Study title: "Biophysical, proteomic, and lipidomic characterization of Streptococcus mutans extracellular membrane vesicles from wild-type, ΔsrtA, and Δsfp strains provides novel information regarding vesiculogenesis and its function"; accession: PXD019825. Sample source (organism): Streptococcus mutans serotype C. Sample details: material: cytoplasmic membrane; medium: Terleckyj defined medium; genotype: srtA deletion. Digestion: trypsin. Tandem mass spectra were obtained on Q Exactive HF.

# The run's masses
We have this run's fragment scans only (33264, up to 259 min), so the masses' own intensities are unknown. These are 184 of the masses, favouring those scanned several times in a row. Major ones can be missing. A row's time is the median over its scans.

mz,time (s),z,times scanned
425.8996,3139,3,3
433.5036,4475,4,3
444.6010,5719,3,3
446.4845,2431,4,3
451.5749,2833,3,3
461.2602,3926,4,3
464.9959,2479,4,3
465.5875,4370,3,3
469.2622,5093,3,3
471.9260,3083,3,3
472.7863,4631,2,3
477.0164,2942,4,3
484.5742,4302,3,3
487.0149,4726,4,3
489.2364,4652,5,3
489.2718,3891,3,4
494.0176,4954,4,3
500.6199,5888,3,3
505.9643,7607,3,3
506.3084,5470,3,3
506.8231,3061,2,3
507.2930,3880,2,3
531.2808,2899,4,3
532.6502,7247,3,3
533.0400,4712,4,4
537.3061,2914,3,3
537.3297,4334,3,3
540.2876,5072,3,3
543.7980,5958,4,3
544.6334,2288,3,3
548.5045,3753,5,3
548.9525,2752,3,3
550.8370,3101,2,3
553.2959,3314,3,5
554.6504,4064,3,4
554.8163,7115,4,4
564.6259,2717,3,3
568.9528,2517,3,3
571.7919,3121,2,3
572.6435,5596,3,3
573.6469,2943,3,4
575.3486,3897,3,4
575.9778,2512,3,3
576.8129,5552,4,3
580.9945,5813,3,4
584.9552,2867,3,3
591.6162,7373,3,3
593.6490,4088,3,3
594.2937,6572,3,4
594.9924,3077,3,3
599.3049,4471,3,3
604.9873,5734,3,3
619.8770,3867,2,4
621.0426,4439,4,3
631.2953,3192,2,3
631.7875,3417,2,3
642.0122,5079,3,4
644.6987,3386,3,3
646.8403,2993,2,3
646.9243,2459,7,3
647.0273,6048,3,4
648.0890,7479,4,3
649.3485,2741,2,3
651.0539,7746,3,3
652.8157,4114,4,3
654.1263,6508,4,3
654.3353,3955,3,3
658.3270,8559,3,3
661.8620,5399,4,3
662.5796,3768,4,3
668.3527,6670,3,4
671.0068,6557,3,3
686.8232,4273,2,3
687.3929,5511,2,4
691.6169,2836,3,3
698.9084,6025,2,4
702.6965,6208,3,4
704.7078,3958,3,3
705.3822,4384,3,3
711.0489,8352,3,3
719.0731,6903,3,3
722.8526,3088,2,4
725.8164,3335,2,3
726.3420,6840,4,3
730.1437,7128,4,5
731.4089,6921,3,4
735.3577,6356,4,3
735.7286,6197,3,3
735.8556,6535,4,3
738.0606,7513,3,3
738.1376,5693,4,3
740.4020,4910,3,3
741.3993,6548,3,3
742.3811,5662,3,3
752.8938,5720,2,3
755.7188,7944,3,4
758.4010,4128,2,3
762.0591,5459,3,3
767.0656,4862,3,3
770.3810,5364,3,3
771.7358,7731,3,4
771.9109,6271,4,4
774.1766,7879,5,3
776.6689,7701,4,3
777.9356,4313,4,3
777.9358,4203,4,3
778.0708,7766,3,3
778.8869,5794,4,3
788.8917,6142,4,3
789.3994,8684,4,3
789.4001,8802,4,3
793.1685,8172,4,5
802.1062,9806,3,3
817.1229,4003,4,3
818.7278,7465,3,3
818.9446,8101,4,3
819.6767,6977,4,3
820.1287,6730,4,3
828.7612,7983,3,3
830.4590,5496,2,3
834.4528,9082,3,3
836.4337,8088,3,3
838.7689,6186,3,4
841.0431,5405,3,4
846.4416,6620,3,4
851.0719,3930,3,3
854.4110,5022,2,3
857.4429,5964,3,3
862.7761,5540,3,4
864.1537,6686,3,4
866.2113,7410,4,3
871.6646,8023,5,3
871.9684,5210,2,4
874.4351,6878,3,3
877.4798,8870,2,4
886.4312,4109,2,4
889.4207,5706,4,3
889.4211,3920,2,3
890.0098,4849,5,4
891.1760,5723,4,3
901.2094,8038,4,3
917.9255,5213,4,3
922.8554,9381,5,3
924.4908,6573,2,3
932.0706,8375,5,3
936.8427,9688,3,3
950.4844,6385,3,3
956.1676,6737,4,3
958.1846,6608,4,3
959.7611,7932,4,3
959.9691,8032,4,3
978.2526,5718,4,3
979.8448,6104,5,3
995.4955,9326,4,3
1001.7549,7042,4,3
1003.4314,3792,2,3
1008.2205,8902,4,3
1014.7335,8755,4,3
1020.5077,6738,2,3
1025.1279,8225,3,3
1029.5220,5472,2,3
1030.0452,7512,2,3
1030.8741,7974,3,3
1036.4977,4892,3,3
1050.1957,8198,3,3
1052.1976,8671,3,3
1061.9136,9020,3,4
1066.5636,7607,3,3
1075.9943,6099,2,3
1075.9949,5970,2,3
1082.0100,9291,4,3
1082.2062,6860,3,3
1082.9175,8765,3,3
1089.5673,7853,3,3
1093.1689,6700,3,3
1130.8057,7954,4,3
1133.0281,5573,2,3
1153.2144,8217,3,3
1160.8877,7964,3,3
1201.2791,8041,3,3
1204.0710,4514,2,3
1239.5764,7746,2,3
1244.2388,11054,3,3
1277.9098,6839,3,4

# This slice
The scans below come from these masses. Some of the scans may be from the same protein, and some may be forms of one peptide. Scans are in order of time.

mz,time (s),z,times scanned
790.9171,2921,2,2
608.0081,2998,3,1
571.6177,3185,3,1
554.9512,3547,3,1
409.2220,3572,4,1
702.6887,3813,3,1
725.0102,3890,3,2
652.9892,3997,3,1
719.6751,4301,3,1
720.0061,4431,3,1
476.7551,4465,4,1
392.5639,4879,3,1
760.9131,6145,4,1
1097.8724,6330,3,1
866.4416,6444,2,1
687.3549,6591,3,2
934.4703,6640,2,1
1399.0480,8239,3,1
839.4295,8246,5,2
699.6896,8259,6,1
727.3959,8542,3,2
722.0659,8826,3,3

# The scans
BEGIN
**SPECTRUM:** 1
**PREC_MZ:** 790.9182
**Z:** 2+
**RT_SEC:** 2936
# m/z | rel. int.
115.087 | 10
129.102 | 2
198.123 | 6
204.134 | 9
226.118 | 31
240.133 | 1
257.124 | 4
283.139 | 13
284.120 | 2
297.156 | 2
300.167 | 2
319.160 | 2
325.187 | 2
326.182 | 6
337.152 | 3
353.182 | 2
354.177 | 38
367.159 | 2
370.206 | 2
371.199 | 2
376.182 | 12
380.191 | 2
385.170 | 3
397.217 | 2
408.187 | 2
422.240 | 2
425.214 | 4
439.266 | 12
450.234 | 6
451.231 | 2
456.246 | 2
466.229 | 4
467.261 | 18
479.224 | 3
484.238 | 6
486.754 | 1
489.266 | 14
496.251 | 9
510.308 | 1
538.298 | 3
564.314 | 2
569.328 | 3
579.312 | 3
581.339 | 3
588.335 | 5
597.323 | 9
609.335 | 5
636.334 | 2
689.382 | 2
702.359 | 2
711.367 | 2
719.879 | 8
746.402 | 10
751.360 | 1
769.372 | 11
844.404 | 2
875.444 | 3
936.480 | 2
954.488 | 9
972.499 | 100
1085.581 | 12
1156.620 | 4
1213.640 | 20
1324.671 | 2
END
Explained peaks: 204.134 is y2 +GK | 319.160 is y3 +D | 376.182 is y4 +G | 489.266 is y5 +I | 588.335 is y6 +V | 689.382 is y7 +T | 746.402 is y8 +G | 875.444 is y9 +E | 972.499 is y10 +P | 486.754 is y10^2 | 1085.581 is y11 +I | 1156.620 is y12 +A | 1213.640 is y13 +G | 719.879 is y15^2 +PQ | 240.133 is b3 +AAP | 425.214 is b5 +QG | 496.251 is b6 +A | 609.335 is b7 +I | 129.102 is y1-H2O | 954.488 is y10-H2O | 1324.671 is y14-NH3 | 711.367 is y15-NH3^2 | 408.187 is b5-NH3 | 479.224 is b6-NH3 | 115.087 is a2 | 397.217 is a5 | 581.339 is a7 | 198.123 is internal PQ-CO | 226.118 is internal PQ | 257.124 is internal QGA | 283.139 is internal PQG | 297.156 is internal APQ | 354.177 is internal APQG | 370.206 is internal QGAI | 385.170 is internal PEGT | 467.261 is internal PQGAI | 484.238 is internal PEGTV | 564.314 is internal PQGAIP | 597.323 is internal PEGTVI
Putative peptide: AAPQGAIPEGTVIGDGK
Reliability: high, 99%
Protein: PTS system mannose-specific EIIAB component (IGS65_009095, A0AAX1K2V9)

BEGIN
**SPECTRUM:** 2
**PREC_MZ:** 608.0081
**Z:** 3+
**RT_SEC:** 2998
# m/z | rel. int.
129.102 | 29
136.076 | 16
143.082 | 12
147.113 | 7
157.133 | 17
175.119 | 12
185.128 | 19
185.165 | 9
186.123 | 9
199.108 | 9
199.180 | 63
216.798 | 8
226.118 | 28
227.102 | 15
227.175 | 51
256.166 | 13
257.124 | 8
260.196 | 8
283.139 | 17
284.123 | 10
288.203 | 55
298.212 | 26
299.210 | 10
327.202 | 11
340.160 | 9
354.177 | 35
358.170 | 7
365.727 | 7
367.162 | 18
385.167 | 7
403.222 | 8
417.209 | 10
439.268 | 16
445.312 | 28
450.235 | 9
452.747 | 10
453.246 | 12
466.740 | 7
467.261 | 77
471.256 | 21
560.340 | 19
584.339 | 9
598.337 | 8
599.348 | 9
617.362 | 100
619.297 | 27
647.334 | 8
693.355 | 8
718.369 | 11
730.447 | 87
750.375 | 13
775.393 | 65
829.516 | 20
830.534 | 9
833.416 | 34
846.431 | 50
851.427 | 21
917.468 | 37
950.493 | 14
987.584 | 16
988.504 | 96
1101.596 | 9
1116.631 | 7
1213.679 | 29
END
Relative to scan 1, this peptide measures about 241.18 Da heavier. Shifted by that mass: scan 1's y2 to 445.312 (y4 here), y3 to 560.340 (y5 here), y4 to 617.362 (y6 here), y5 to 730.447 (y7 here), y6 to 829.516 (y8 here).
Explained peaks: 147.113 is y1 +K | 260.196 is y2 +L | 445.312 is y4 +GK | 560.340 is y5 +D | 617.362 is y6 +G | 730.447 is y7 +I | 365.727 is y7^2 | 829.516 is y8 +V | 987.584 is y10 +GT | 1116.631 is y11 +E | 1213.679 is y12 +P | 143.082 is b2 +AA | 129.102 is y1-H2O | 599.348 is y6-H2O | 598.337 is y12-H2O^2 | 257.124 is internal QGA | 283.139 is internal PQG | 284.123 is internal PEG | 299.210 is internal GKL | 354.177 is internal APQG | 358.170 is internal GDGK | 467.261 is internal PQGAI
Putative peptide: AAPQGAIPEGTVIGDGKLK
Reliability: high, 99%
Protein: PTS system mannose-specific EIIAB component (IGS65_009095, A0AAX1K2V9)

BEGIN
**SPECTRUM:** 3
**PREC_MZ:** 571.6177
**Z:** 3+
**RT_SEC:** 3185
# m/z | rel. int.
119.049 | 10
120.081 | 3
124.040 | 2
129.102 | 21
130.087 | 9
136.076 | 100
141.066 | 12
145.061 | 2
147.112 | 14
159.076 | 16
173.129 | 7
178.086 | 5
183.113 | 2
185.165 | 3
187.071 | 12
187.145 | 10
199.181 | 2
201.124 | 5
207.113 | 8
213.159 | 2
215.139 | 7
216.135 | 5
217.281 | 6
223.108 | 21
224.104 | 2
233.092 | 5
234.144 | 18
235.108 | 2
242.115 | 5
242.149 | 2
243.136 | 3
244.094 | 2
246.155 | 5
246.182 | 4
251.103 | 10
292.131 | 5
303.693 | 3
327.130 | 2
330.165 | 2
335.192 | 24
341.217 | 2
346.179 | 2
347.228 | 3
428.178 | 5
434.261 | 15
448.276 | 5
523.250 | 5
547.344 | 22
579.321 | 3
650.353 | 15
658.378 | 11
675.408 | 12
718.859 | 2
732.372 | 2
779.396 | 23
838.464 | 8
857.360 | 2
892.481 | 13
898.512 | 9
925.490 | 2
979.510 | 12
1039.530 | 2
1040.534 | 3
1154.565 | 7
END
Explained peaks: 147.112 is y1 +K | 234.144 is y2 +S | 335.192 is y3 +T | 434.261 is y4 +V | 547.344 is y5 +L | 675.408 is y6 +Q | 838.464 is y7 +Y | 925.490 is y8 +S | 1039.530 is y10 +GG | 1154.565 is y11 +D | 187.071 is b2 +GE | 244.094 is b3 +G | 129.102 is y1-H2O | 130.087 is y1-NH3 | 216.135 is y2-H2O | 658.378 is y6-NH3 | 327.130 is b4-H2O | 428.178 is b5-H2O | 857.360 is b10-H2O | 159.076 is a2 | 145.061 is internal GS | 173.129 is internal VT-CO | 183.113 is internal VT-H2O | 185.165 is internal LV-CO | 187.145 is internal TI-CO | 201.124 is internal VT | 213.159 is internal LV | 215.139 is internal TI | 242.149 is internal QL | 292.131 is internal YQ | 330.165 is internal TID | 341.217 is internal QLV | 136.076 is Y immonium | 1040.534 is y10 iso1
Putative peptide: GEGTTIDGGSYQLVTSK
Reliability: high, 99%
Protein: Biofilm regulatory protein A (brpA, Q8DVR0)
Further peaks fit a co-eluting peptide: YSIEAMTTVK, 2+, precursor 571.79. Ions: 246.182 is y2 | 251.103 is b2 | 347.228 is y3 | 448.276 is y4 | 650.353 is y6 | 779.396 is y7 | 892.481 is y8 | 979.510 is y9

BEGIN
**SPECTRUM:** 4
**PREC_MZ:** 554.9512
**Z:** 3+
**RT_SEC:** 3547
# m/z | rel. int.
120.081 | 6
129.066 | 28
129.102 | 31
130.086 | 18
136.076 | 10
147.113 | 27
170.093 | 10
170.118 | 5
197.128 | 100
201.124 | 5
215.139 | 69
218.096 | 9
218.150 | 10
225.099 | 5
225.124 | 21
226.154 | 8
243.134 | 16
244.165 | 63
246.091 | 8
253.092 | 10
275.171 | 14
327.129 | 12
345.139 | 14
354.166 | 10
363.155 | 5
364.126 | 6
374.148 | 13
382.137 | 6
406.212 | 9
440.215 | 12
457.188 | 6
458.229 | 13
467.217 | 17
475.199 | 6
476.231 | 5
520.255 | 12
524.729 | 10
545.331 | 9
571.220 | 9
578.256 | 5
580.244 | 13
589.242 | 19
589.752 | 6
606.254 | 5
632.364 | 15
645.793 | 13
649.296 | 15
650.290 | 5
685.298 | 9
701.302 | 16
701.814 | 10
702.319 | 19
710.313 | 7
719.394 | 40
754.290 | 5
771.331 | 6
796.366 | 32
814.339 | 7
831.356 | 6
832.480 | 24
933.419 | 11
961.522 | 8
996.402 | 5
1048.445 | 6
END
Explained peaks: 147.113 is y1 +K | 244.165 is y2 +P | 545.331 is y5 +STI | 632.364 is y6 +S | 719.394 is y7 +S | 832.480 is y8 +I | 961.522 is y9 +E | 246.091 is b2 +NM | 374.148 is b3 +Q | 475.199 is b4 +T | 589.242 is b5 +N | 702.319 is b6 +I | 831.356 is b7 +E | 129.102 is y1-H2O | 130.086 is y1-NH3 | 226.154 is y2-H2O | 457.188 is b4-H2O | 571.220 is b5-H2O | 685.298 is b6-NH3 | 814.339 is b7-NH3 | 218.096 is a2
Putative peptide: NMQTNIEISSSTIPK
Reliability: high, 99%
Protein: Biofilm regulatory protein A (brpA, Q8DVR0)
Further peaks fit a co-eluting peptide: EIELEDHFENMGAK, 3+, precursor 554.59. Ions: 218.150 is y2 | 243.134 is b2 | 275.171 is y3 | 406.212 is y4 | 520.255 is y5 | 649.296 is y6 | 796.366 is y7 | 933.419 is y8 | 1048.445 is y9

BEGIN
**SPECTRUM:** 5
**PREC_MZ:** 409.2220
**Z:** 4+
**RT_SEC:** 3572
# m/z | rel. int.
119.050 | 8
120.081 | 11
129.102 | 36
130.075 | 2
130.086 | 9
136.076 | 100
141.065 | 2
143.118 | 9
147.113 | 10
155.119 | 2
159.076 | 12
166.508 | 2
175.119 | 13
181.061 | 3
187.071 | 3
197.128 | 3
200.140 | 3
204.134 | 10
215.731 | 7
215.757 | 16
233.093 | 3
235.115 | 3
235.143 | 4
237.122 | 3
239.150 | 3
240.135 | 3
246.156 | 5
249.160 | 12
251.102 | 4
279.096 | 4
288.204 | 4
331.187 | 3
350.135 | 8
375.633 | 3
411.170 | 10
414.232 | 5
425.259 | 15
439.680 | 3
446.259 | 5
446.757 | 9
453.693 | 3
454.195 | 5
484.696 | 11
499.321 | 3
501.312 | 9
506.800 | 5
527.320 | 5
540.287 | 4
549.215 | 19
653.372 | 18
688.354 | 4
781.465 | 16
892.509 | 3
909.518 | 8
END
Explained peaks: 175.119 is y1 +R | 288.204 is y2 +L | 425.259 is y3 +H | 540.287 is y4 +D | 653.372 is y5 +L | 781.465 is y6 +K | 909.518 is y7 +Q | 892.509 is y7-NH3 | 446.259 is y7-H2O^2 | 446.757 is y7-NH3^2 | 249.160 is a2 | 159.076 is internal DA-CO | 187.071 is internal DA | 251.102 is internal YD-CO | 279.096 is internal YD | 350.135 is internal YDA | 136.076 is Y immonium
Putative peptide: LYDAYVQKLDHLR
Reliability: high, 99%
Protein: Exodeoxyribonuclease 7 large subunit (xseA, Q8DVB5)

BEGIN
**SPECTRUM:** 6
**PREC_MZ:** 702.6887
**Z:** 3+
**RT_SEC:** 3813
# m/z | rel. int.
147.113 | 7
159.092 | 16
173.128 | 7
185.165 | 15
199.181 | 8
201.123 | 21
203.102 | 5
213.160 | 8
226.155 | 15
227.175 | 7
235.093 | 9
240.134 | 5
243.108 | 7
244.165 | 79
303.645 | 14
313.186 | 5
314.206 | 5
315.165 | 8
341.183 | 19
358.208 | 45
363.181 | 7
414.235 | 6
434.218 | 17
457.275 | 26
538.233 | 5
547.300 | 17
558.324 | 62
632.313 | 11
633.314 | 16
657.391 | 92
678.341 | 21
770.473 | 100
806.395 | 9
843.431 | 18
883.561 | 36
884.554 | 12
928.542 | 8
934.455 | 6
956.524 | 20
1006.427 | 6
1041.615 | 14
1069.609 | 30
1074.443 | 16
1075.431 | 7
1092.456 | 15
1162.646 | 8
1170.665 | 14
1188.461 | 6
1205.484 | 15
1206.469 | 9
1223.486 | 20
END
Explained peaks: 147.113 is y1 +K | 244.165 is y2 +P | 358.208 is y3 +N | 457.275 is y4 +V | 558.324 is y5 +T | 657.391 is y6 +V | 770.473 is y7 +L | 883.561 is y8 +I | 159.092 is b3^2 +TSK | 1092.456 is b10 | 1223.486 is b11 +M | 226.155 is y2-H2O | 341.183 is y3-NH3 | 1074.443 is b10-H2O | 1075.431 is b10-NH3 | 1205.484 is b11-H2O | 1206.469 is b11-NH3 | 173.128 is internal VT-CO | 185.165 is internal LV-CO | 199.181 is internal IL-CO | 201.123 is internal VT | 213.160 is internal LV | 227.175 is internal IL | 314.206 is internal LVT | 315.165 is internal TVN | 414.235 is internal VTVN
Putative peptide: TSKWEGNSDSMILVTVNPK
Reliability: high, 99%
Protein: Biofilm regulatory protein A (brpA, Q8DVR0)

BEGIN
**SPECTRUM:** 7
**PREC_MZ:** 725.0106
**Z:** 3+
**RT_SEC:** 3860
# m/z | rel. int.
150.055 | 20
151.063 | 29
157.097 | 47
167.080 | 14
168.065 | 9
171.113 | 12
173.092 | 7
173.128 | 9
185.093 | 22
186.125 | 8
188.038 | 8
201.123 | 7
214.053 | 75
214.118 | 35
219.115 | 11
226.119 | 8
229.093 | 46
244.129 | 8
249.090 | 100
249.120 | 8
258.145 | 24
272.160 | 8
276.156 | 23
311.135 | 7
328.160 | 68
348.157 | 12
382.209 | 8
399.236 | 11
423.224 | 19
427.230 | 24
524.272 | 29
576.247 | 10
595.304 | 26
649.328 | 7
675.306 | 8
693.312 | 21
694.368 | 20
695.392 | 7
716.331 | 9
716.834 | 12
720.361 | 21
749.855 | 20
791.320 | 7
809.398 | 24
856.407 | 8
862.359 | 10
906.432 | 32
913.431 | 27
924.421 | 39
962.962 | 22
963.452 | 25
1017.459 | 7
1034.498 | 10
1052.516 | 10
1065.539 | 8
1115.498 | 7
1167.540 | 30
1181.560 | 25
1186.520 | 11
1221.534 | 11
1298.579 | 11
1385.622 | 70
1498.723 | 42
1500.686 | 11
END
Explained peaks: 276.156 is y2 +EK | 423.224 is y3 +F | 524.272 is y4 +T | 595.304 is y5 +A | 694.368 is y6 +V | 809.398 is y7 +D | 924.421 is y8 +D | 1052.516 is y9 +K | 1167.540 is y10 +D | 1298.579 is y11 +M | 1385.622 is y12 +S | 693.312 is y12^2 | 1498.723 is y13 +I | 749.855 is y13^2 | 856.407 is y15^2 +NV | 913.431 is y16^2 +N | 962.962 is y17^2 +V | 249.090 is b2 +TM[Oxidation] | 348.157 is b3 +V | 576.247 is b5 +NN | 675.306 is b6 +V | 258.145 is y2-H2O | 906.432 is y8-H2O | 1034.498 is y9-H2O | 185.093 is b2-CH4SO | 171.113 is internal VA | 173.092 is internal AT | 173.128 is internal IS-CO | 201.123 is internal IS | 214.118 is internal VN | 229.093 is internal NN | 244.129 is internal DK | 249.120 is internal TF | 272.160 is internal VAT | 328.160 is internal VNN | 427.230 is internal VNNV
Putative peptide: TM[Oxidation]VNNVISMDKDDVATFEK
Reliability: high, 99%
Protein: PTS system mannose-specific EIIAB component (IGS65_009095, A0AAX1K2V9)

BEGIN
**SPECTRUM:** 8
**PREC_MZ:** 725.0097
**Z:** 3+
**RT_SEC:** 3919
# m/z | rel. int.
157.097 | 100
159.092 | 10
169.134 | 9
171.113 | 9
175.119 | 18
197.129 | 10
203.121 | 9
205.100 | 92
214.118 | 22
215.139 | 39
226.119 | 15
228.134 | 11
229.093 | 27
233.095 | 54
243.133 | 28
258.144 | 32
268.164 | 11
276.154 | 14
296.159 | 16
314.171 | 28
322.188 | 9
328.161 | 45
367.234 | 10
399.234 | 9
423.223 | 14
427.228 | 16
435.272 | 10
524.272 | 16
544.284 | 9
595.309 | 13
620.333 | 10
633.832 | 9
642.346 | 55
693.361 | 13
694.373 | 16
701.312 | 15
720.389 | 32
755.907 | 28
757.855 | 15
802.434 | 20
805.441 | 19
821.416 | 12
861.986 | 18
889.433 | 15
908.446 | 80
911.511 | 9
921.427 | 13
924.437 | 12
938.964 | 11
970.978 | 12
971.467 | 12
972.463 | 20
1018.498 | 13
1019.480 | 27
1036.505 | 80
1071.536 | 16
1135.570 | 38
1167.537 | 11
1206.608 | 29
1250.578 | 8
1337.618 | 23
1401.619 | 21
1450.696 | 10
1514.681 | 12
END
The same precursor as scan 7. A modification may sit on another residue here, which would move the fragments between the two sites. Shared peaks include scan 7's y2, y3, y4, y5, y6, y8 and y10.
Explained peaks: 276.154 is y2 +EK | 423.223 is y3 +F | 524.272 is y4 +T | 595.309 is y5 +A | 694.373 is y6 +V | 924.437 is y8 +DD | 1167.537 is y10 +DK | 1401.619 is y12 +SM[Oxidation] | 701.312 is y12^2 | 1514.681 is y13 +I | 757.855 is y13^2 | 921.427 is y16^2 +NNV | 970.978 is y17^2 +V | 1036.505 is y18^2 +M | 233.095 is b2 +TM | 258.144 is y2-H2O | 1337.618 is y12-CH4SO | 1450.696 is y13-CH4SO | 889.433 is y16-CH4SO^2 | 938.964 is y17-CH4SO^2 | 205.100 is a2 | 328.161 is internal VNN | 427.228 is internal VNNV
Putative peptide: TMVNNVISM[Oxidation]DKDDVATFEK
Reliability: high, 99%
Protein: PTS system mannose-specific EIIAB component (IGS65_009095, A0AAX1K2V9)
Further peaks fit a co-eluting peptide: ELAVQSQEELFR, 2+, precursor 724.87. Ions: 175.119 is y1 | 243.133 is b2 | 314.171 is b3 | 322.188 is y2 | 435.272 is y3 | 821.416 is y6 | 908.446 is y7 | 1135.570 is y9 | 1206.608 is y10

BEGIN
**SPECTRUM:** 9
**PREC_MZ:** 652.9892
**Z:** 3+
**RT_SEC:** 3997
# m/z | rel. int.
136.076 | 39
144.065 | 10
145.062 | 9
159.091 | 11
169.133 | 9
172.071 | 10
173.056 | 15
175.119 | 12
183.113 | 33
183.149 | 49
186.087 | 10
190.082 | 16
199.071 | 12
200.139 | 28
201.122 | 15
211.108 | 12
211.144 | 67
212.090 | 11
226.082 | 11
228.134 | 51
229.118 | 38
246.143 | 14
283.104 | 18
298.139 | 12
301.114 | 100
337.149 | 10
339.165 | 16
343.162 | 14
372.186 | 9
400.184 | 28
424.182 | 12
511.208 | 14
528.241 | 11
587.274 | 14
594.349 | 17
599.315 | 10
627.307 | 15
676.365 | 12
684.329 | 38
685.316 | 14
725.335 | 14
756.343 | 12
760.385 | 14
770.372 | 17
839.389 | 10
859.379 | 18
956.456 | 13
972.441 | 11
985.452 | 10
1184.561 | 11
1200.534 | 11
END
Explained peaks: 246.143 is y2 +NI | 760.385 is y6 | 173.056 is b2 +DG | 301.114 is b3 +Q | 400.184 is b4 +V | 528.241 is b5 +Q | 627.307 is b6 +V | 756.343 is b7 +E | 228.134 is y2-H2O | 229.118 is y2-NH3 | 372.186 is y6-NH3^2 | 956.456 is y8-NH3 | 1184.561 is y10-NH3 | 770.372 is y13-H2O^2 | 283.104 is b3-H2O | 511.208 is b5-NH3 | 145.062 is a2 | 599.315 is a6 | 343.162 is internal VEN
Putative peptide: DGQVQVEVENVKQEENI
Reliability: high, 99%
Protein: Exodeoxyribonuclease 7 large subunit (xseA, Q8DVB5)

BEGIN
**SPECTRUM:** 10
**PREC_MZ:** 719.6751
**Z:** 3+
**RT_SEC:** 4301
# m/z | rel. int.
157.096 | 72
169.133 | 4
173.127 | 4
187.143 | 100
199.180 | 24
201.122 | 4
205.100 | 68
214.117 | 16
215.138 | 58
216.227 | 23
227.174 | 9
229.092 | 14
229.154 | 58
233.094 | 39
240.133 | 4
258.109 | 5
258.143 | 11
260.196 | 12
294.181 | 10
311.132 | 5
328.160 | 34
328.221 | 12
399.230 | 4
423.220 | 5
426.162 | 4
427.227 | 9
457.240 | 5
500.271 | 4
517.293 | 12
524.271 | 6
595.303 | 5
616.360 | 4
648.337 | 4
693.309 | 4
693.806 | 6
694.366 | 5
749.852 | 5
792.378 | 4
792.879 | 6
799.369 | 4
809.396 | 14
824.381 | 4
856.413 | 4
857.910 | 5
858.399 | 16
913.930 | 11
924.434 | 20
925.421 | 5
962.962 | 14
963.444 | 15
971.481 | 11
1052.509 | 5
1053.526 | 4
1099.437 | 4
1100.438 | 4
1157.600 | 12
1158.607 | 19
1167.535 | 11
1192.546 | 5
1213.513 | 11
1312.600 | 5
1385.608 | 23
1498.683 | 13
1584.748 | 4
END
Relative to scan 8, this peptide measures about 16.00 Da lighter. Recurring here: scan 8's b2, y3, y4, y5, y6, y8 and y10. Moved by the same mass, divided by the ion's charge: scan 8's y12 to 1385.608, y12^2 to 693.309, y13 to 1498.683, y13^2 to 749.852, y17^2 to 962.962.
Explained peaks: 423.220 is y3 +FEK | 524.271 is y4 +T | 595.303 is y5 +A | 694.366 is y6 +V | 809.396 is y7 +D | 924.434 is y8 +D | 1052.509 is y9 +K | 1167.535 is y10 +D | 1385.608 is y12 +SM | 693.309 is y12^2 | 1498.683 is y13 +I | 749.852 is y13^2 | 856.413 is y15^2 +NV | 962.962 is y17^2 +VN | 233.094 is b2 +TM | 258.143 is y2-H2O | 792.378 is y7-NH3 | 205.100 is a2 | 328.160 is internal VNN | 427.227 is internal VNNV | 693.806 is y12^2 iso1
Putative peptide: TMVNNVISMDKDDVATFEK
Reliability: high, 99%
Protein: PTS system mannose-specific EIIAB component (IGS65_009095, A0AAX1K2V9)
Further peaks fit a co-eluting peptide: TLIIMSDSHGDQQIVQEIK, 3+, precursor 719.04. Ions: 215.138 is b2 | 260.196 is y2 | 328.221 is b3 | 517.293 is y4 | 616.360 is y5 | 1157.600 is y10

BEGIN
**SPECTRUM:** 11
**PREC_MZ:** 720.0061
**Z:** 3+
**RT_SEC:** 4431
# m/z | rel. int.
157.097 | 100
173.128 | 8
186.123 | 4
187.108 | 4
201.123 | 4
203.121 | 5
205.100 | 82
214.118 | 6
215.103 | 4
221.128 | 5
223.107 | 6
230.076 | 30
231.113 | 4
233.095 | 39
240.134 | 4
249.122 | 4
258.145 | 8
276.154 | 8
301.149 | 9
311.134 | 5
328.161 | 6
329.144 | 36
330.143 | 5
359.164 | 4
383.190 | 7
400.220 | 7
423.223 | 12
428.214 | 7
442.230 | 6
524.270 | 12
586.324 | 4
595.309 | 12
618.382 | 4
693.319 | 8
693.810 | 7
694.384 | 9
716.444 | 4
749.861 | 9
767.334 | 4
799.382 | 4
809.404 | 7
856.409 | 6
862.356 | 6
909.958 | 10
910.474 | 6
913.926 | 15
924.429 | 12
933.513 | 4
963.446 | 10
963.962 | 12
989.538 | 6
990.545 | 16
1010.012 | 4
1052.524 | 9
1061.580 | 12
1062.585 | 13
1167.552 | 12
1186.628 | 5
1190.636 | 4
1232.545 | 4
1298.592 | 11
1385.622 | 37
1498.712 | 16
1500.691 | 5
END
Against scan 10, the neutral mass is about 0.99 Da heavier. Recurring here: that scan's y8, y9, y10, y12, y12^2, y13, y13^2 and y15^2.
Explained peaks: 276.154 is y2 +EK | 423.223 is y3 +F | 524.270 is y4 +T | 595.309 is y5 +A | 809.404 is y7 +DV | 924.429 is y8 +D | 1052.524 is y9 +K | 1167.552 is y10 +D | 1298.592 is y11 +M | 1385.622 is y12 +S | 693.319 is y12^2 | 1498.712 is y13 +I | 749.861 is y13^2 | 856.409 is y15^2 +NV | 913.926 is y16^2 +N[Deamidated] | 233.095 is b2 +TM | 258.145 is y2-H2O | 205.100 is a2 | 173.128 is internal IS-CO | 186.123 is internal NV-CO | 187.108 is internal VN[Deamidated]-CO | 201.123 is internal IS | 214.118 is internal NV | 215.103 is internal VN[Deamidated] | 221.128 is internal TF-CO | 230.076 is internal N[Deamidated]N | 231.113 is internal TF-H2O | 249.122 is internal TF | 329.144 is internal VN[Deamidated]N | 428.214 is internal VN[Deamidated]NV | 442.230 is internal N[Deamidated]NVI
Putative peptide: TMVN[Deamidated]NVISMDKDDVATFEK
Reliability: fairly high, 90%
Runners-up: TMVNN[Deamidated]VISMDKDDVATFEK - very low, 5%
Protein: PTS system mannose-specific EIIAB component (IGS65_009095, A0AAX1K2V9)

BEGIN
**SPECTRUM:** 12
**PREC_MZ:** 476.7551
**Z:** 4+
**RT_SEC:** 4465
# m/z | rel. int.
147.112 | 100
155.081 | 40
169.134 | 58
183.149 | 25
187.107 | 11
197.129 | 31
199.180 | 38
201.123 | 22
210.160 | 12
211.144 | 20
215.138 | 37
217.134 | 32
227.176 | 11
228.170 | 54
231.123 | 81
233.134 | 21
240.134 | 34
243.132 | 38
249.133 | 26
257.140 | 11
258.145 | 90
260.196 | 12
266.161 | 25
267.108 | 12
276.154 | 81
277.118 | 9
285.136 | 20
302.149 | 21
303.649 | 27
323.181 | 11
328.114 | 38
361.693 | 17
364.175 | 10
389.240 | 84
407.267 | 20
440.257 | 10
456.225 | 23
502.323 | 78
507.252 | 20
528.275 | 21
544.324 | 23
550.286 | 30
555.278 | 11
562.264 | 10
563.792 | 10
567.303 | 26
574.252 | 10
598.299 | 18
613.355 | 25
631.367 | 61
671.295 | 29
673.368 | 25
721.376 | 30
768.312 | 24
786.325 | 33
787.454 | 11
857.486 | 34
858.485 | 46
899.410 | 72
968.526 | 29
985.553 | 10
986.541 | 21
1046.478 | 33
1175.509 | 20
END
Explained peaks: 147.112 is y1 +K | 276.154 is y2 +E | 389.240 is y3 +I | 502.323 is y4 +L | 631.367 is y5 +E | 228.170 is b2 +KV | 440.257 is b4 +PN[Deamidated] | 555.278 is b5 +D | 507.252 is b9^2 | 563.792 is b10^2 +L | 258.145 is y2-H2O | 613.355 is y5-H2O | 210.160 is b2-H2O | 211.144 is b2-NH3 | 328.114 is internal PN[Deamidated]D | 671.295 is internal PN[Deamidated]DSQK
Putative peptide: KVPN[Deamidated]DSQKDLFELIEK
Reliability: fairly high, 90%
Protein: PTS system mannose-specific EIIAB component (IGS65_009095, A0AAX1K2V9)

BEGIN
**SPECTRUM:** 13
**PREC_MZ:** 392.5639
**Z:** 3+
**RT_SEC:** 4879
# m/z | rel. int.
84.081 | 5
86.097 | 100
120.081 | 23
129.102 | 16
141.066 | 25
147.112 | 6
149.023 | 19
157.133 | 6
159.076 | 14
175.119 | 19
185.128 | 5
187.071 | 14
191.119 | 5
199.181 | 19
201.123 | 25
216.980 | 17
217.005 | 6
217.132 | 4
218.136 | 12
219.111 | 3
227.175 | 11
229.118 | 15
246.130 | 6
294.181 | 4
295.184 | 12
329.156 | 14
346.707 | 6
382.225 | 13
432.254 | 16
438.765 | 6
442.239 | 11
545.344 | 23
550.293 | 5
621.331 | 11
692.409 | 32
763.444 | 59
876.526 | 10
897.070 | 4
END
Explained peaks: 175.119 is y1 +R | 432.254 is y3 +KE | 545.344 is y4 +L | 692.409 is y5 +F | 346.707 is y5^2 | 763.444 is y6 +A | 382.225 is y6^2 | 876.526 is y7 +L | 438.765 is y7^2 | 187.071 is b2 +AD | 159.076 is a2 | 157.133 is internal LA-CO | 185.128 is internal LA | 191.119 is internal AF-CO | 199.181 is internal LL-CO | 201.123 is internal DL-CO | 219.111 is internal AF | 227.175 is internal LL | 229.118 is internal DL | 84.081 is K-NH3 immonium | 86.097 is L/I immonium | 120.081 is F immonium
Putative peptide: ADLLAFLKER
Reliability: high, 99%
Protein: Exodeoxyribonuclease 7 large subunit (xseA, Q8DVB5)

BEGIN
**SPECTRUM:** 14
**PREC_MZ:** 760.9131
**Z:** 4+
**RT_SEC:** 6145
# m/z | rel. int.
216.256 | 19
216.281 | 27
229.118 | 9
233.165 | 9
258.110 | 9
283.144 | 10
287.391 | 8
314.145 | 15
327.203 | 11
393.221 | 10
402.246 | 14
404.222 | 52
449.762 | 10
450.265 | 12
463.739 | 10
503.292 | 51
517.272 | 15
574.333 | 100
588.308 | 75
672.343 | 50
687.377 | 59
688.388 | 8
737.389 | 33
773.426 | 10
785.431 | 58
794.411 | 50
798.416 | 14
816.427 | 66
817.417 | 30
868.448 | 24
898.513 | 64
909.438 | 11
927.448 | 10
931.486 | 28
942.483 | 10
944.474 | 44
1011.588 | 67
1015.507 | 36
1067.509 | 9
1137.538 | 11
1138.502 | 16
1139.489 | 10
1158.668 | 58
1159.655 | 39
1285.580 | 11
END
Explained peaks: 402.246 is y3 +NIR | 517.272 is y4 +D | 588.308 is y5 +A | 687.377 is y6 +V | 816.427 is y7 +E | 944.474 is y8 +Q | 1015.507 is y9 +A | 672.343 is b6 | 785.431 is b7 +I | 393.221 is b7^2 | 898.513 is b8 +L | 449.762 is b8^2 | 1011.588 is b9 +L | 1158.668 is b10 +F | 798.416 is y7-H2O | 927.448 is y8-NH3 | 463.739 is y8-H2O^2 | 229.118 is internal DI | 258.110 is internal QE | 327.203 is internal PTK
Putative peptide: RFPGVDILLFPTKVQGEGAAQEVADNIR
Reliability: fairly high, 90%
Protein: Exodeoxyribonuclease 7 large subunit (xseA, Q8DVB5)

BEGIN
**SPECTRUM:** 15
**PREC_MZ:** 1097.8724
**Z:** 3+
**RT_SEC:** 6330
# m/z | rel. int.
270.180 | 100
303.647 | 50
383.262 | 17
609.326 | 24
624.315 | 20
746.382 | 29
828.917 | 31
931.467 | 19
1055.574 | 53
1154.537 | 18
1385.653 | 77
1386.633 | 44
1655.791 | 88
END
Explained peaks: 624.315 is y5 | 931.467 is y8 +GHI | 1385.653 is y12 | 270.180 is b3 +GLV | 383.262 is b4 +L
Putative peptide: GLVLINSVGVIDGDYYNNPNNEGHIFAQMK
Reliability: low, 60%
Protein: dUTP diphosphatase (dutA, Q93D84), if the peptide is right

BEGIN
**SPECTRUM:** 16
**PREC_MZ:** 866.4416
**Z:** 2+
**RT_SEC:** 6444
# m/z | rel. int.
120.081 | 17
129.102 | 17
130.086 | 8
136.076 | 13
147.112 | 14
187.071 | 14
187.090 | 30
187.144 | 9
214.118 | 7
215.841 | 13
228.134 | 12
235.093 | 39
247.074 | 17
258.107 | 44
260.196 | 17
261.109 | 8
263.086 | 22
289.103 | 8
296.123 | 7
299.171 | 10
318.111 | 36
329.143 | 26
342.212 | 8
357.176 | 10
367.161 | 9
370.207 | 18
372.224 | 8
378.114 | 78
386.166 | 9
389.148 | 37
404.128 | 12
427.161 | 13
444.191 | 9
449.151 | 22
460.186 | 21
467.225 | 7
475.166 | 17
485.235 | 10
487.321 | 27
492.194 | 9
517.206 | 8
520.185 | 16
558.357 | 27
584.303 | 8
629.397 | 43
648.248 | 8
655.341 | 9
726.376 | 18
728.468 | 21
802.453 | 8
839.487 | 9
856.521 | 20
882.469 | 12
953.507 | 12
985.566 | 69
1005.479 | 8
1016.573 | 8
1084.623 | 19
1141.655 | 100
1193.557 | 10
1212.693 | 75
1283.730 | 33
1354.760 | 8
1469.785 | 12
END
Explained peaks: 147.112 is y1 +K | 260.196 is y2 +I | 487.321 is y4 +NI | 558.357 is y5 +A | 629.397 is y6 +A | 728.468 is y7 +V | 856.521 is y8 +Q | 985.566 is y9 +E | 1084.623 is y10 +V | 1141.655 is y11 +G | 1212.693 is y12 +A | 1283.730 is y13 +A | 1354.760 is y14 +A | 1469.785 is y15 +D | 263.086 is b2 +MM | 378.114 is b3 +D | 449.151 is b4 +A | 520.185 is b5 +A | 648.248 is b7 +AG | 129.102 is y1-H2O | 130.086 is y1-NH3 | 839.487 is y8-NH3 | 235.093 is a2 | 492.194 is a5 | 187.071 is internal DA | 214.118 is internal AAA | 228.134 is internal QV | 247.074 is internal MD | 258.107 is internal EQ | 299.171 is internal QVA | 318.111 is internal MDA | 329.143 is internal DAAA | 357.176 is internal VEQ | 370.207 is internal QVAA | 389.148 is internal MDAA
Putative peptide: MMDAAAGVEQVAANIIK
Reliability: high, 99%
Protein: PTS system mannose-specific EIIAB component (IGS65_009095, A0AAX1K2V9)

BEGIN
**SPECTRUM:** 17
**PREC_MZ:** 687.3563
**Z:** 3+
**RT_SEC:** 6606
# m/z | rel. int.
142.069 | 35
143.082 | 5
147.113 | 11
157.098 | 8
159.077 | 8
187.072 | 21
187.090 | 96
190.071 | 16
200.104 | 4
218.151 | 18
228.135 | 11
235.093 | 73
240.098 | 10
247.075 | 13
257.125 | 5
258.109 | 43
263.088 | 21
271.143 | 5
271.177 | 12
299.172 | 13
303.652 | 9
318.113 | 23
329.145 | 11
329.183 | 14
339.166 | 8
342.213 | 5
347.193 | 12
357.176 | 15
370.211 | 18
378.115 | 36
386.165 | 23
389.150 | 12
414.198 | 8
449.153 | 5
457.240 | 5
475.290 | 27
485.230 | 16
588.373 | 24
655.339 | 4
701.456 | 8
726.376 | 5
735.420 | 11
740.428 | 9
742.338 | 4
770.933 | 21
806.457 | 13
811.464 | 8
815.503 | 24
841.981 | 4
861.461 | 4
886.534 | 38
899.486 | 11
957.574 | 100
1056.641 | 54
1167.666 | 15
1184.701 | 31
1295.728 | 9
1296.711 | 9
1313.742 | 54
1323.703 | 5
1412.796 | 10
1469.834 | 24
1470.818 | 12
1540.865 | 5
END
Relative to scan 16, the neutral mass is about 328.18 Da heavier. The peaks in common include scan 16's b2, b3, b4 and y1. Moved by the same mass: that scan's y2 to 588.373 (y5 here), y4 to 815.503 (y7 here), y5 to 886.534 (y8 here), y6 to 957.574 (y9 here), y7 to 1056.641 (y10 here).
Explained peaks: 147.113 is y1 +K | 218.151 is y2 +A | 347.193 is y3 +E | 475.290 is y4 +K | 588.373 is y5 +I | 701.456 is y6 +I | 815.503 is y7 +N | 886.534 is y8 +A | 957.574 is y9 +A | 1056.641 is y10 +V | 1184.701 is y11 +Q | 1313.742 is y12 +E | 1469.834 is y14 +GV | 735.420 is y14^2 | 1540.865 is y15 +A | 770.933 is y15^2 | 806.457 is y16^2 +A | 841.981 is y17^2 +A | 899.486 is y18^2 +D | 263.088 is b2 +MM | 378.115 is b3 +D | 449.153 is b4 +A | 329.183 is y3-H2O | 1167.666 is y11-NH3 | 1295.728 is y12-H2O | 1296.711 is y12-NH3 | 235.093 is a2 | 143.082 is internal AA | 157.098 is internal GV | 159.077 is internal DA-CO | 187.072 is internal DA | 200.104 is internal AAG | 228.135 is internal QV | 240.098 is internal EQ-H2O | 247.075 is internal MD | 257.125 is internal AAN | 258.109 is internal EQ | 299.172 is internal QVA | 318.113 is internal MDA | 329.145 is internal DAAA | 339.166 is internal VEQ-H2O | 357.176 is internal VEQ | 370.211 is internal QVAA | 389.150 is internal MDAA | 414.198 is internal GVEQ
Putative peptide: MMDAAAGVEQVAANIIKEAK
Reliability: high, 99%
Protein: PTS system mannose-specific EIIAB component (IGS65_009095, A0AAX1K2V9)

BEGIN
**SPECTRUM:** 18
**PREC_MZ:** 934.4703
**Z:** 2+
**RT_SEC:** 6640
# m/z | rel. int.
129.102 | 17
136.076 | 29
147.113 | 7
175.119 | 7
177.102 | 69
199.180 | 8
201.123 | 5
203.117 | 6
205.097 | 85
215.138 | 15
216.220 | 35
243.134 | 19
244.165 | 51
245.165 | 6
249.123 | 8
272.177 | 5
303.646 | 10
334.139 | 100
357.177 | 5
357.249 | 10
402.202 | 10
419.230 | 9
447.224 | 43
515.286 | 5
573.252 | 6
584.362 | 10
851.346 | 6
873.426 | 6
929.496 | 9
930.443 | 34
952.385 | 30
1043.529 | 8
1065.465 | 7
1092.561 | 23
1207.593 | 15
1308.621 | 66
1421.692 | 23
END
Explained peaks: 147.113 is y1 +K | 244.165 is y2 +P | 357.249 is y3 +L | 929.496 is y8 | 1092.561 is y9 +Y | 1207.593 is y10 +D | 1308.621 is y11 +T | 205.097 is b2 +GF | 334.139 is b3 +E | 447.224 is b4 +L | 129.102 is y1-H2O | 177.102 is a2 | 419.230 is a4 | 215.138 is internal IT | 243.134 is internal EL | 357.177 is internal ENL | 136.076 is Y immonium
Putative peptide: GFELITDYTDENLLPK
Reliability: high, 99%
Protein: dUTP diphosphatase (dutA, Q93D84)

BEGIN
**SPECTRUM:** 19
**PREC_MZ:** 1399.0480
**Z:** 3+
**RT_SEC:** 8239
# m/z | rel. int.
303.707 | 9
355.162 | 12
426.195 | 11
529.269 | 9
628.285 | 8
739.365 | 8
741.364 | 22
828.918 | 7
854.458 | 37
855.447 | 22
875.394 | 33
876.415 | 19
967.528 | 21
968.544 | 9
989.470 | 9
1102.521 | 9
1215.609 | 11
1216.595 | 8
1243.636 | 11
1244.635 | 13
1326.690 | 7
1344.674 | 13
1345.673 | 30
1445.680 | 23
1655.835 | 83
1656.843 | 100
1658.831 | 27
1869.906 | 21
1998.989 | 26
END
Explained peaks: 529.269 is y5 | 875.394 is y9 | 1102.521 is y11 +NI | 1215.609 is y12 +L | 1445.680 is y14 +TE | 1655.835 is y16 +PI | 628.285 is b6 | 741.364 is b7 +L | 854.458 is b8 +I | 967.528 is b9 +L | 1243.636 is b11 +FE | 1344.674 is b12 +T | 1326.690 is b12-H2O | 426.195 is internal PQEA | 1244.635 is b11 iso1 | 1345.673 is b12 iso1 | 1656.843 is y16 iso1
Putative peptide: FGNTHALILFETPQEALEAIEGGVPITELNIGSMAHSTGK as its M+2 isotope
Reliability: fairly high, 90%
Protein: PTS system mannose-specific EIIAB component (IGS65_009095, A0AAX1K2V9)

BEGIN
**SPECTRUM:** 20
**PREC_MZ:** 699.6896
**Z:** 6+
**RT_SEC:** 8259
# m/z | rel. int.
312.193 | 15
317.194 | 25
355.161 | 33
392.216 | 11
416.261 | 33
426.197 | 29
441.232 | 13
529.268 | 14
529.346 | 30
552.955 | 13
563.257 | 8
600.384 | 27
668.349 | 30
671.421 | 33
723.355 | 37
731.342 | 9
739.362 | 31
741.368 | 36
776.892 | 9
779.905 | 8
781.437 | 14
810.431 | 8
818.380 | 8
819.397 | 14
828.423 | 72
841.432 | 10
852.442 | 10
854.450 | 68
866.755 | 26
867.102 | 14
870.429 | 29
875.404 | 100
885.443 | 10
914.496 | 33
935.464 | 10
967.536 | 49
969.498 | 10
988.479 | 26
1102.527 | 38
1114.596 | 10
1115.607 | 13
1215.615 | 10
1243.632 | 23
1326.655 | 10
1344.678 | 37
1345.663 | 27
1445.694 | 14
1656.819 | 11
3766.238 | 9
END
Explained peaks: 392.216 is y4 | 529.268 is y5 +H | 731.342 is y7 +MA | 818.380 is y8 +S | 875.404 is y9 +G | 988.479 is y10 +I | 1102.527 is y11 +N | 1215.615 is y12 +L | 1445.694 is y14 +TE | 723.355 is y14^2 | 779.905 is y15^2 +I | 828.423 is y16^2 +P | 741.368 is b7 | 854.450 is b8 +I | 967.536 is b9 +L | 1114.596 is b10 +F | 1243.632 is b11 +E | 1344.678 is b12 +T | 885.443 is b16^2 | 1326.655 is y13-H2O | 776.892 is b14-NH3^2 | 312.193 is internal PIT | 355.161 is internal PQE | 426.197 is internal PQEA | 441.232 is internal PITE | 1115.607 is b10 iso1
Putative peptide: FGNTHALILFETPQEALEAIEGGVPITELNIGSMAHSTGK
Reliability: fairly high, 90%
Protein: PTS system mannose-specific EIIAB component (IGS65_009095, A0AAX1K2V9)

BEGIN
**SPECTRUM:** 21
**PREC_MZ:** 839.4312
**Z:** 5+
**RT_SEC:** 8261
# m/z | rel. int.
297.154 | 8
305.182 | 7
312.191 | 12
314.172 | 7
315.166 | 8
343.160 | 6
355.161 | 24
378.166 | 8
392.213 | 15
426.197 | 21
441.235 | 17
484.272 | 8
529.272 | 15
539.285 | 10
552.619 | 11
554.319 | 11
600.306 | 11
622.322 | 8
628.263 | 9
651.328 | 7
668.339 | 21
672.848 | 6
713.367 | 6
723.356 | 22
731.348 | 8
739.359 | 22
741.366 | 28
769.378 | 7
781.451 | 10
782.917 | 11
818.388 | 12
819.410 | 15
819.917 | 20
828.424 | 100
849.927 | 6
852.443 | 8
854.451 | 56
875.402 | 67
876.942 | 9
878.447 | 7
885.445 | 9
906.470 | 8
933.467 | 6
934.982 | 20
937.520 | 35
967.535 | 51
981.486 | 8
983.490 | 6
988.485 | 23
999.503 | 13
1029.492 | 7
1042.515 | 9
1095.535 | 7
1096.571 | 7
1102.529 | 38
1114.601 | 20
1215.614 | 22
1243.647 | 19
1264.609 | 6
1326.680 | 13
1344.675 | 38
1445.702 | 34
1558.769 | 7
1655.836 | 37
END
Same neutral mass as scan 20, in a different charge state and at about the same time. The peaks in common include scan 20's y8, y9, y10, y11, y12, y14, y14^2 and y16^2.
Explained peaks: 305.182 is y3 +TGK | 392.213 is y4 +S | 529.272 is y5 +H | 600.306 is y6 +A | 731.348 is y7 +M | 818.388 is y8 +S | 875.402 is y9 +G | 988.485 is y10 +I | 1102.529 is y11 +N | 1215.614 is y12 +L | 1445.702 is y14 +TE | 723.356 is y14^2 | 1655.836 is y16 +PI | 828.424 is y16^2 | 552.619 is y16^3 | 906.470 is y18^2 +GV | 934.982 is y19^2 +G | 999.503 is y20^2 +E | 741.366 is b7 | 854.451 is b8 +I | 967.535 is b9 +L | 484.272 is b9^2 | 1114.601 is b10 +F | 1243.647 is b11 +E | 622.322 is b11^2 | 672.848 is b12^2 +T | 849.927 is b15^2 +PQE | 885.445 is b16^2 +A | 819.917 is y16-NH3^2 | 1326.680 is b12-H2O | 933.467 is b17-NH3^2 | 713.367 is a7 | 312.191 is internal PIT | 314.172 is internal EAL | 343.160 is internal EGGV | 355.161 is internal PQE | 378.166 is internal FET | 426.197 is internal PQEA | 441.235 is internal PITE | 539.285 is internal PQEAL | 554.319 is internal PITEL
Putative peptide: FGNTHALILFETPQEALEAIEGGVPITELNIGSMAHSTGK
Reliability: high, 99%
Protein: PTS system mannose-specific EIIAB component (IGS65_009095, A0AAX1K2V9)

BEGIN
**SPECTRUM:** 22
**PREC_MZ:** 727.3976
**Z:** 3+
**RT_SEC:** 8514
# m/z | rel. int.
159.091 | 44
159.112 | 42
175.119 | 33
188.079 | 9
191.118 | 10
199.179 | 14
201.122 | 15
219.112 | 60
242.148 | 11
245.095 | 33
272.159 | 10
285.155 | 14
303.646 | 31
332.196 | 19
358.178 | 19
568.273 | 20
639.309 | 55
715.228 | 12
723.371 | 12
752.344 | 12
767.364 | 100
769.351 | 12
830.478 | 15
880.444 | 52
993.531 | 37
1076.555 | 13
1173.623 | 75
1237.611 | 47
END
Explained peaks: 175.119 is y1 +R | 568.273 is y4 +YTE | 639.309 is y5 +A | 767.364 is y6 +Q | 880.444 is y7 +I | 993.531 is y8 +L | 1237.611 is y10 +PM[Oxidation] | 219.112 is b2 +FA | 332.196 is b3 +I | 830.478 is b8 | 1173.623 is y10-CH4SO | 191.118 is a2 | 242.148 is internal IQ | 245.095 is internal PM[Oxidation] | 272.159 is internal ITG | 285.155 is internal GLN | 358.178 is internal LPM[Oxidation]
Putative peptide: FAIITGLNLPM[Oxidation]LIQAYTER
Reliability: high, 99%
Protein: PTS system mannose-specific EIIAB component (IGS65_009095, A0AAX1K2V9)

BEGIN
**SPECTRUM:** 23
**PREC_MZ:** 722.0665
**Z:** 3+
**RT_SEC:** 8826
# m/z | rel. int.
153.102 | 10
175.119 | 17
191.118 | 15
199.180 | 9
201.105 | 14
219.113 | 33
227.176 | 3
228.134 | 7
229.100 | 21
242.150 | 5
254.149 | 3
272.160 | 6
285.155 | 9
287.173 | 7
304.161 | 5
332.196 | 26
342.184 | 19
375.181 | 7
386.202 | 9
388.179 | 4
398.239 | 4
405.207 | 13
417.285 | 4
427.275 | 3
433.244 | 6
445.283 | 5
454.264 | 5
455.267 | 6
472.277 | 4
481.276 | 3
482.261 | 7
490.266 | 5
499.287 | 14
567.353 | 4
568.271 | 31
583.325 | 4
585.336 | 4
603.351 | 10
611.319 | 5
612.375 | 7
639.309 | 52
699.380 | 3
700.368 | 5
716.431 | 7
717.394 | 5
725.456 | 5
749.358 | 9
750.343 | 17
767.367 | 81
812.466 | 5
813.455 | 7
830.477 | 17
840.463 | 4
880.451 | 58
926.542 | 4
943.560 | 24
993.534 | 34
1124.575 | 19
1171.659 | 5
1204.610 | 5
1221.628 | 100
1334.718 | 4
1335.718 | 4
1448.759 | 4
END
Compared with scan 22, the neutral mass is about 15.99 Da lighter. Shared peaks include that scan's b3, b8, y1, y4, y5, y6, y7 and y8. Moved by the same mass: that scan's y10 to 1221.628.
Explained peaks: 175.119 is y1 +R | 304.161 is y2 +E | 405.207 is y3 +T | 568.271 is y4 +Y | 639.309 is y5 +A | 767.367 is y6 +Q | 880.451 is y7 +I | 993.534 is y8 +L | 1124.575 is y9 +M | 1221.628 is y10 +P | 611.319 is y10^2 | 1334.718 is y11 +L | 1448.759 is y12 +N | 219.113 is b2 +FA | 332.196 is b3 +I | 445.283 is b4 +I | 603.351 is b6 +TG | 716.431 is b7 +L | 830.477 is b8 +N | 943.560 is b9 +L | 1171.659 is b11 +PM | 388.179 is y3-NH3 | 749.358 is y6-H2O | 750.343 is y6-NH3 | 375.181 is y6-H2O^2 | 1204.610 is y10-NH3 | 427.275 is b4-H2O | 585.336 is b6-H2O | 812.466 is b8-H2O | 813.455 is b8-NH3 | 926.542 is b9-NH3 | 191.118 is a2 | 417.285 is a4 | 199.180 is internal II-CO | 201.105 is internal PM-CO | 227.176 is internal II | 228.134 is internal LN | 229.100 is internal PM | 242.150 is internal IQ | 254.149 is internal ITG-H2O | 272.160 is internal ITG | 285.155 is internal GLN | 342.184 is internal LPM | 386.202 is internal TGLN | 398.239 is internal GLNL | 455.267 is internal LPML | 583.325 is internal PMLIQ | 1335.718 is y11 iso1
Putative peptide: FAIITGLNLPMLIQAYTER
Reliability: high, 99%
Protein: PTS system mannose-specific EIIAB component (IGS65_009095, A0AAX1K2V9)

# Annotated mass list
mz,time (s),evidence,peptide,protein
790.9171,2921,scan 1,AAPQGAIPEGTVIGDGK,PTS system mannose-specific EIIAB component (A0AAX1K2V9)
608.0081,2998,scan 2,AAPQGAIPEGTVIGDGKLK,PTS system mannose-specific EIIAB component (A0AAX1K2V9)
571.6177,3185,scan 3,GEGTTIDGGSYQLVTSK,brpA
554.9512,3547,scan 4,NMQTNIEISSSTIPK,brpA
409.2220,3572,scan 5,LYDAYVQKLDHLR,xseA
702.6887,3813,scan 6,TSKWEGNSDSMILVTVNPK,brpA
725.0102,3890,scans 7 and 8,TM[Oxidation]VNNVISMDKDDVATFEK,PTS system mannose-specific EIIAB component (A0AAX1K2V9)
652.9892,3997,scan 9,DGQVQVEVENVKQEENI,xseA
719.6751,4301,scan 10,TMVNNVISMDKDDVATFEK,PTS system mannose-specific EIIAB component (A0AAX1K2V9)
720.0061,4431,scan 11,TMVN[Deamidated]NVISMDKDDVATFEK (site uncertain),PTS system mannose-specific EIIAB component (A0AAX1K2V9)
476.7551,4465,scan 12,KVPN[Deamidated]DSQKDLFELIEK,PTS system mannose-specific EIIAB component (A0AAX1K2V9)
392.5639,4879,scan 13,ADLLAFLKER,xseA
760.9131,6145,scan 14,RFPGVDILLFPTKVQGEGAAQEVADNIR,xseA
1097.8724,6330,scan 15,GLVLINSVGVIDGDYYNNPNNEGHIFAQMK (uncertain),"dutA, if the peptide is right"
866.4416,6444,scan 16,MMDAAAGVEQVAANIIK,PTS system mannose-specific EIIAB component (A0AAX1K2V9)
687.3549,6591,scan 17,MMDAAAGVEQVAANIIKEAK,PTS system mannose-specific EIIAB component (A0AAX1K2V9)
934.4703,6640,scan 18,GFELITDYTDENLLPK,dutA
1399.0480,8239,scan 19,FGNTHALILFETPQEALEAIEGGVPITELNIGSMAHSTGK as its M+2 isotope,PTS system mannose-specific EIIAB component (A0AAX1K2V9)
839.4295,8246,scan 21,FGNTHALILFETPQEALEAIEGGVPITELNIGSMAHSTGK,PTS system mannose-specific EIIAB component (A0AAX1K2V9)
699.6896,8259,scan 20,FGNTHALILFETPQEALEAIEGGVPITELNIGSMAHSTGK,PTS system mannose-specific EIIAB component (A0AAX1K2V9)
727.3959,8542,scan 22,FAIITGLNLPM[Oxidation]LIQAYTER,PTS system mannose-specific EIIAB component (A0AAX1K2V9)
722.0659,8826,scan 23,FAIITGLNLPMLIQAYTER,PTS system mannose-specific EIIAB component (A0AAX1K2V9)

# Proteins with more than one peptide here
- Scans 1, 2, 7, 8, 10, 11, 12, 16, 17, 19, 20, 21, 22 and 23: 8 peptides of PTS system mannose-specific EIIAB component (IGS65_009095, A0AAX1K2V9). These scans cover residues 89-127, 151-169, 241-299 and 311-326 of its 330 residues.
- Scans 3, 4 and 6: 3 peptides of Biofilm regulatory protein A (brpA, Q8DVR0). These scans cover residues 74-92, 255-269 and 287-303 of its 406 residues.
- Scans 5, 9, 13 and 14: 4 peptides of Exodeoxyribonuclease 7 large subunit (xseA, Q8DVB5). These scans cover residues 159-186, 265-274, 308-320 and 431-447 of its 447 residues.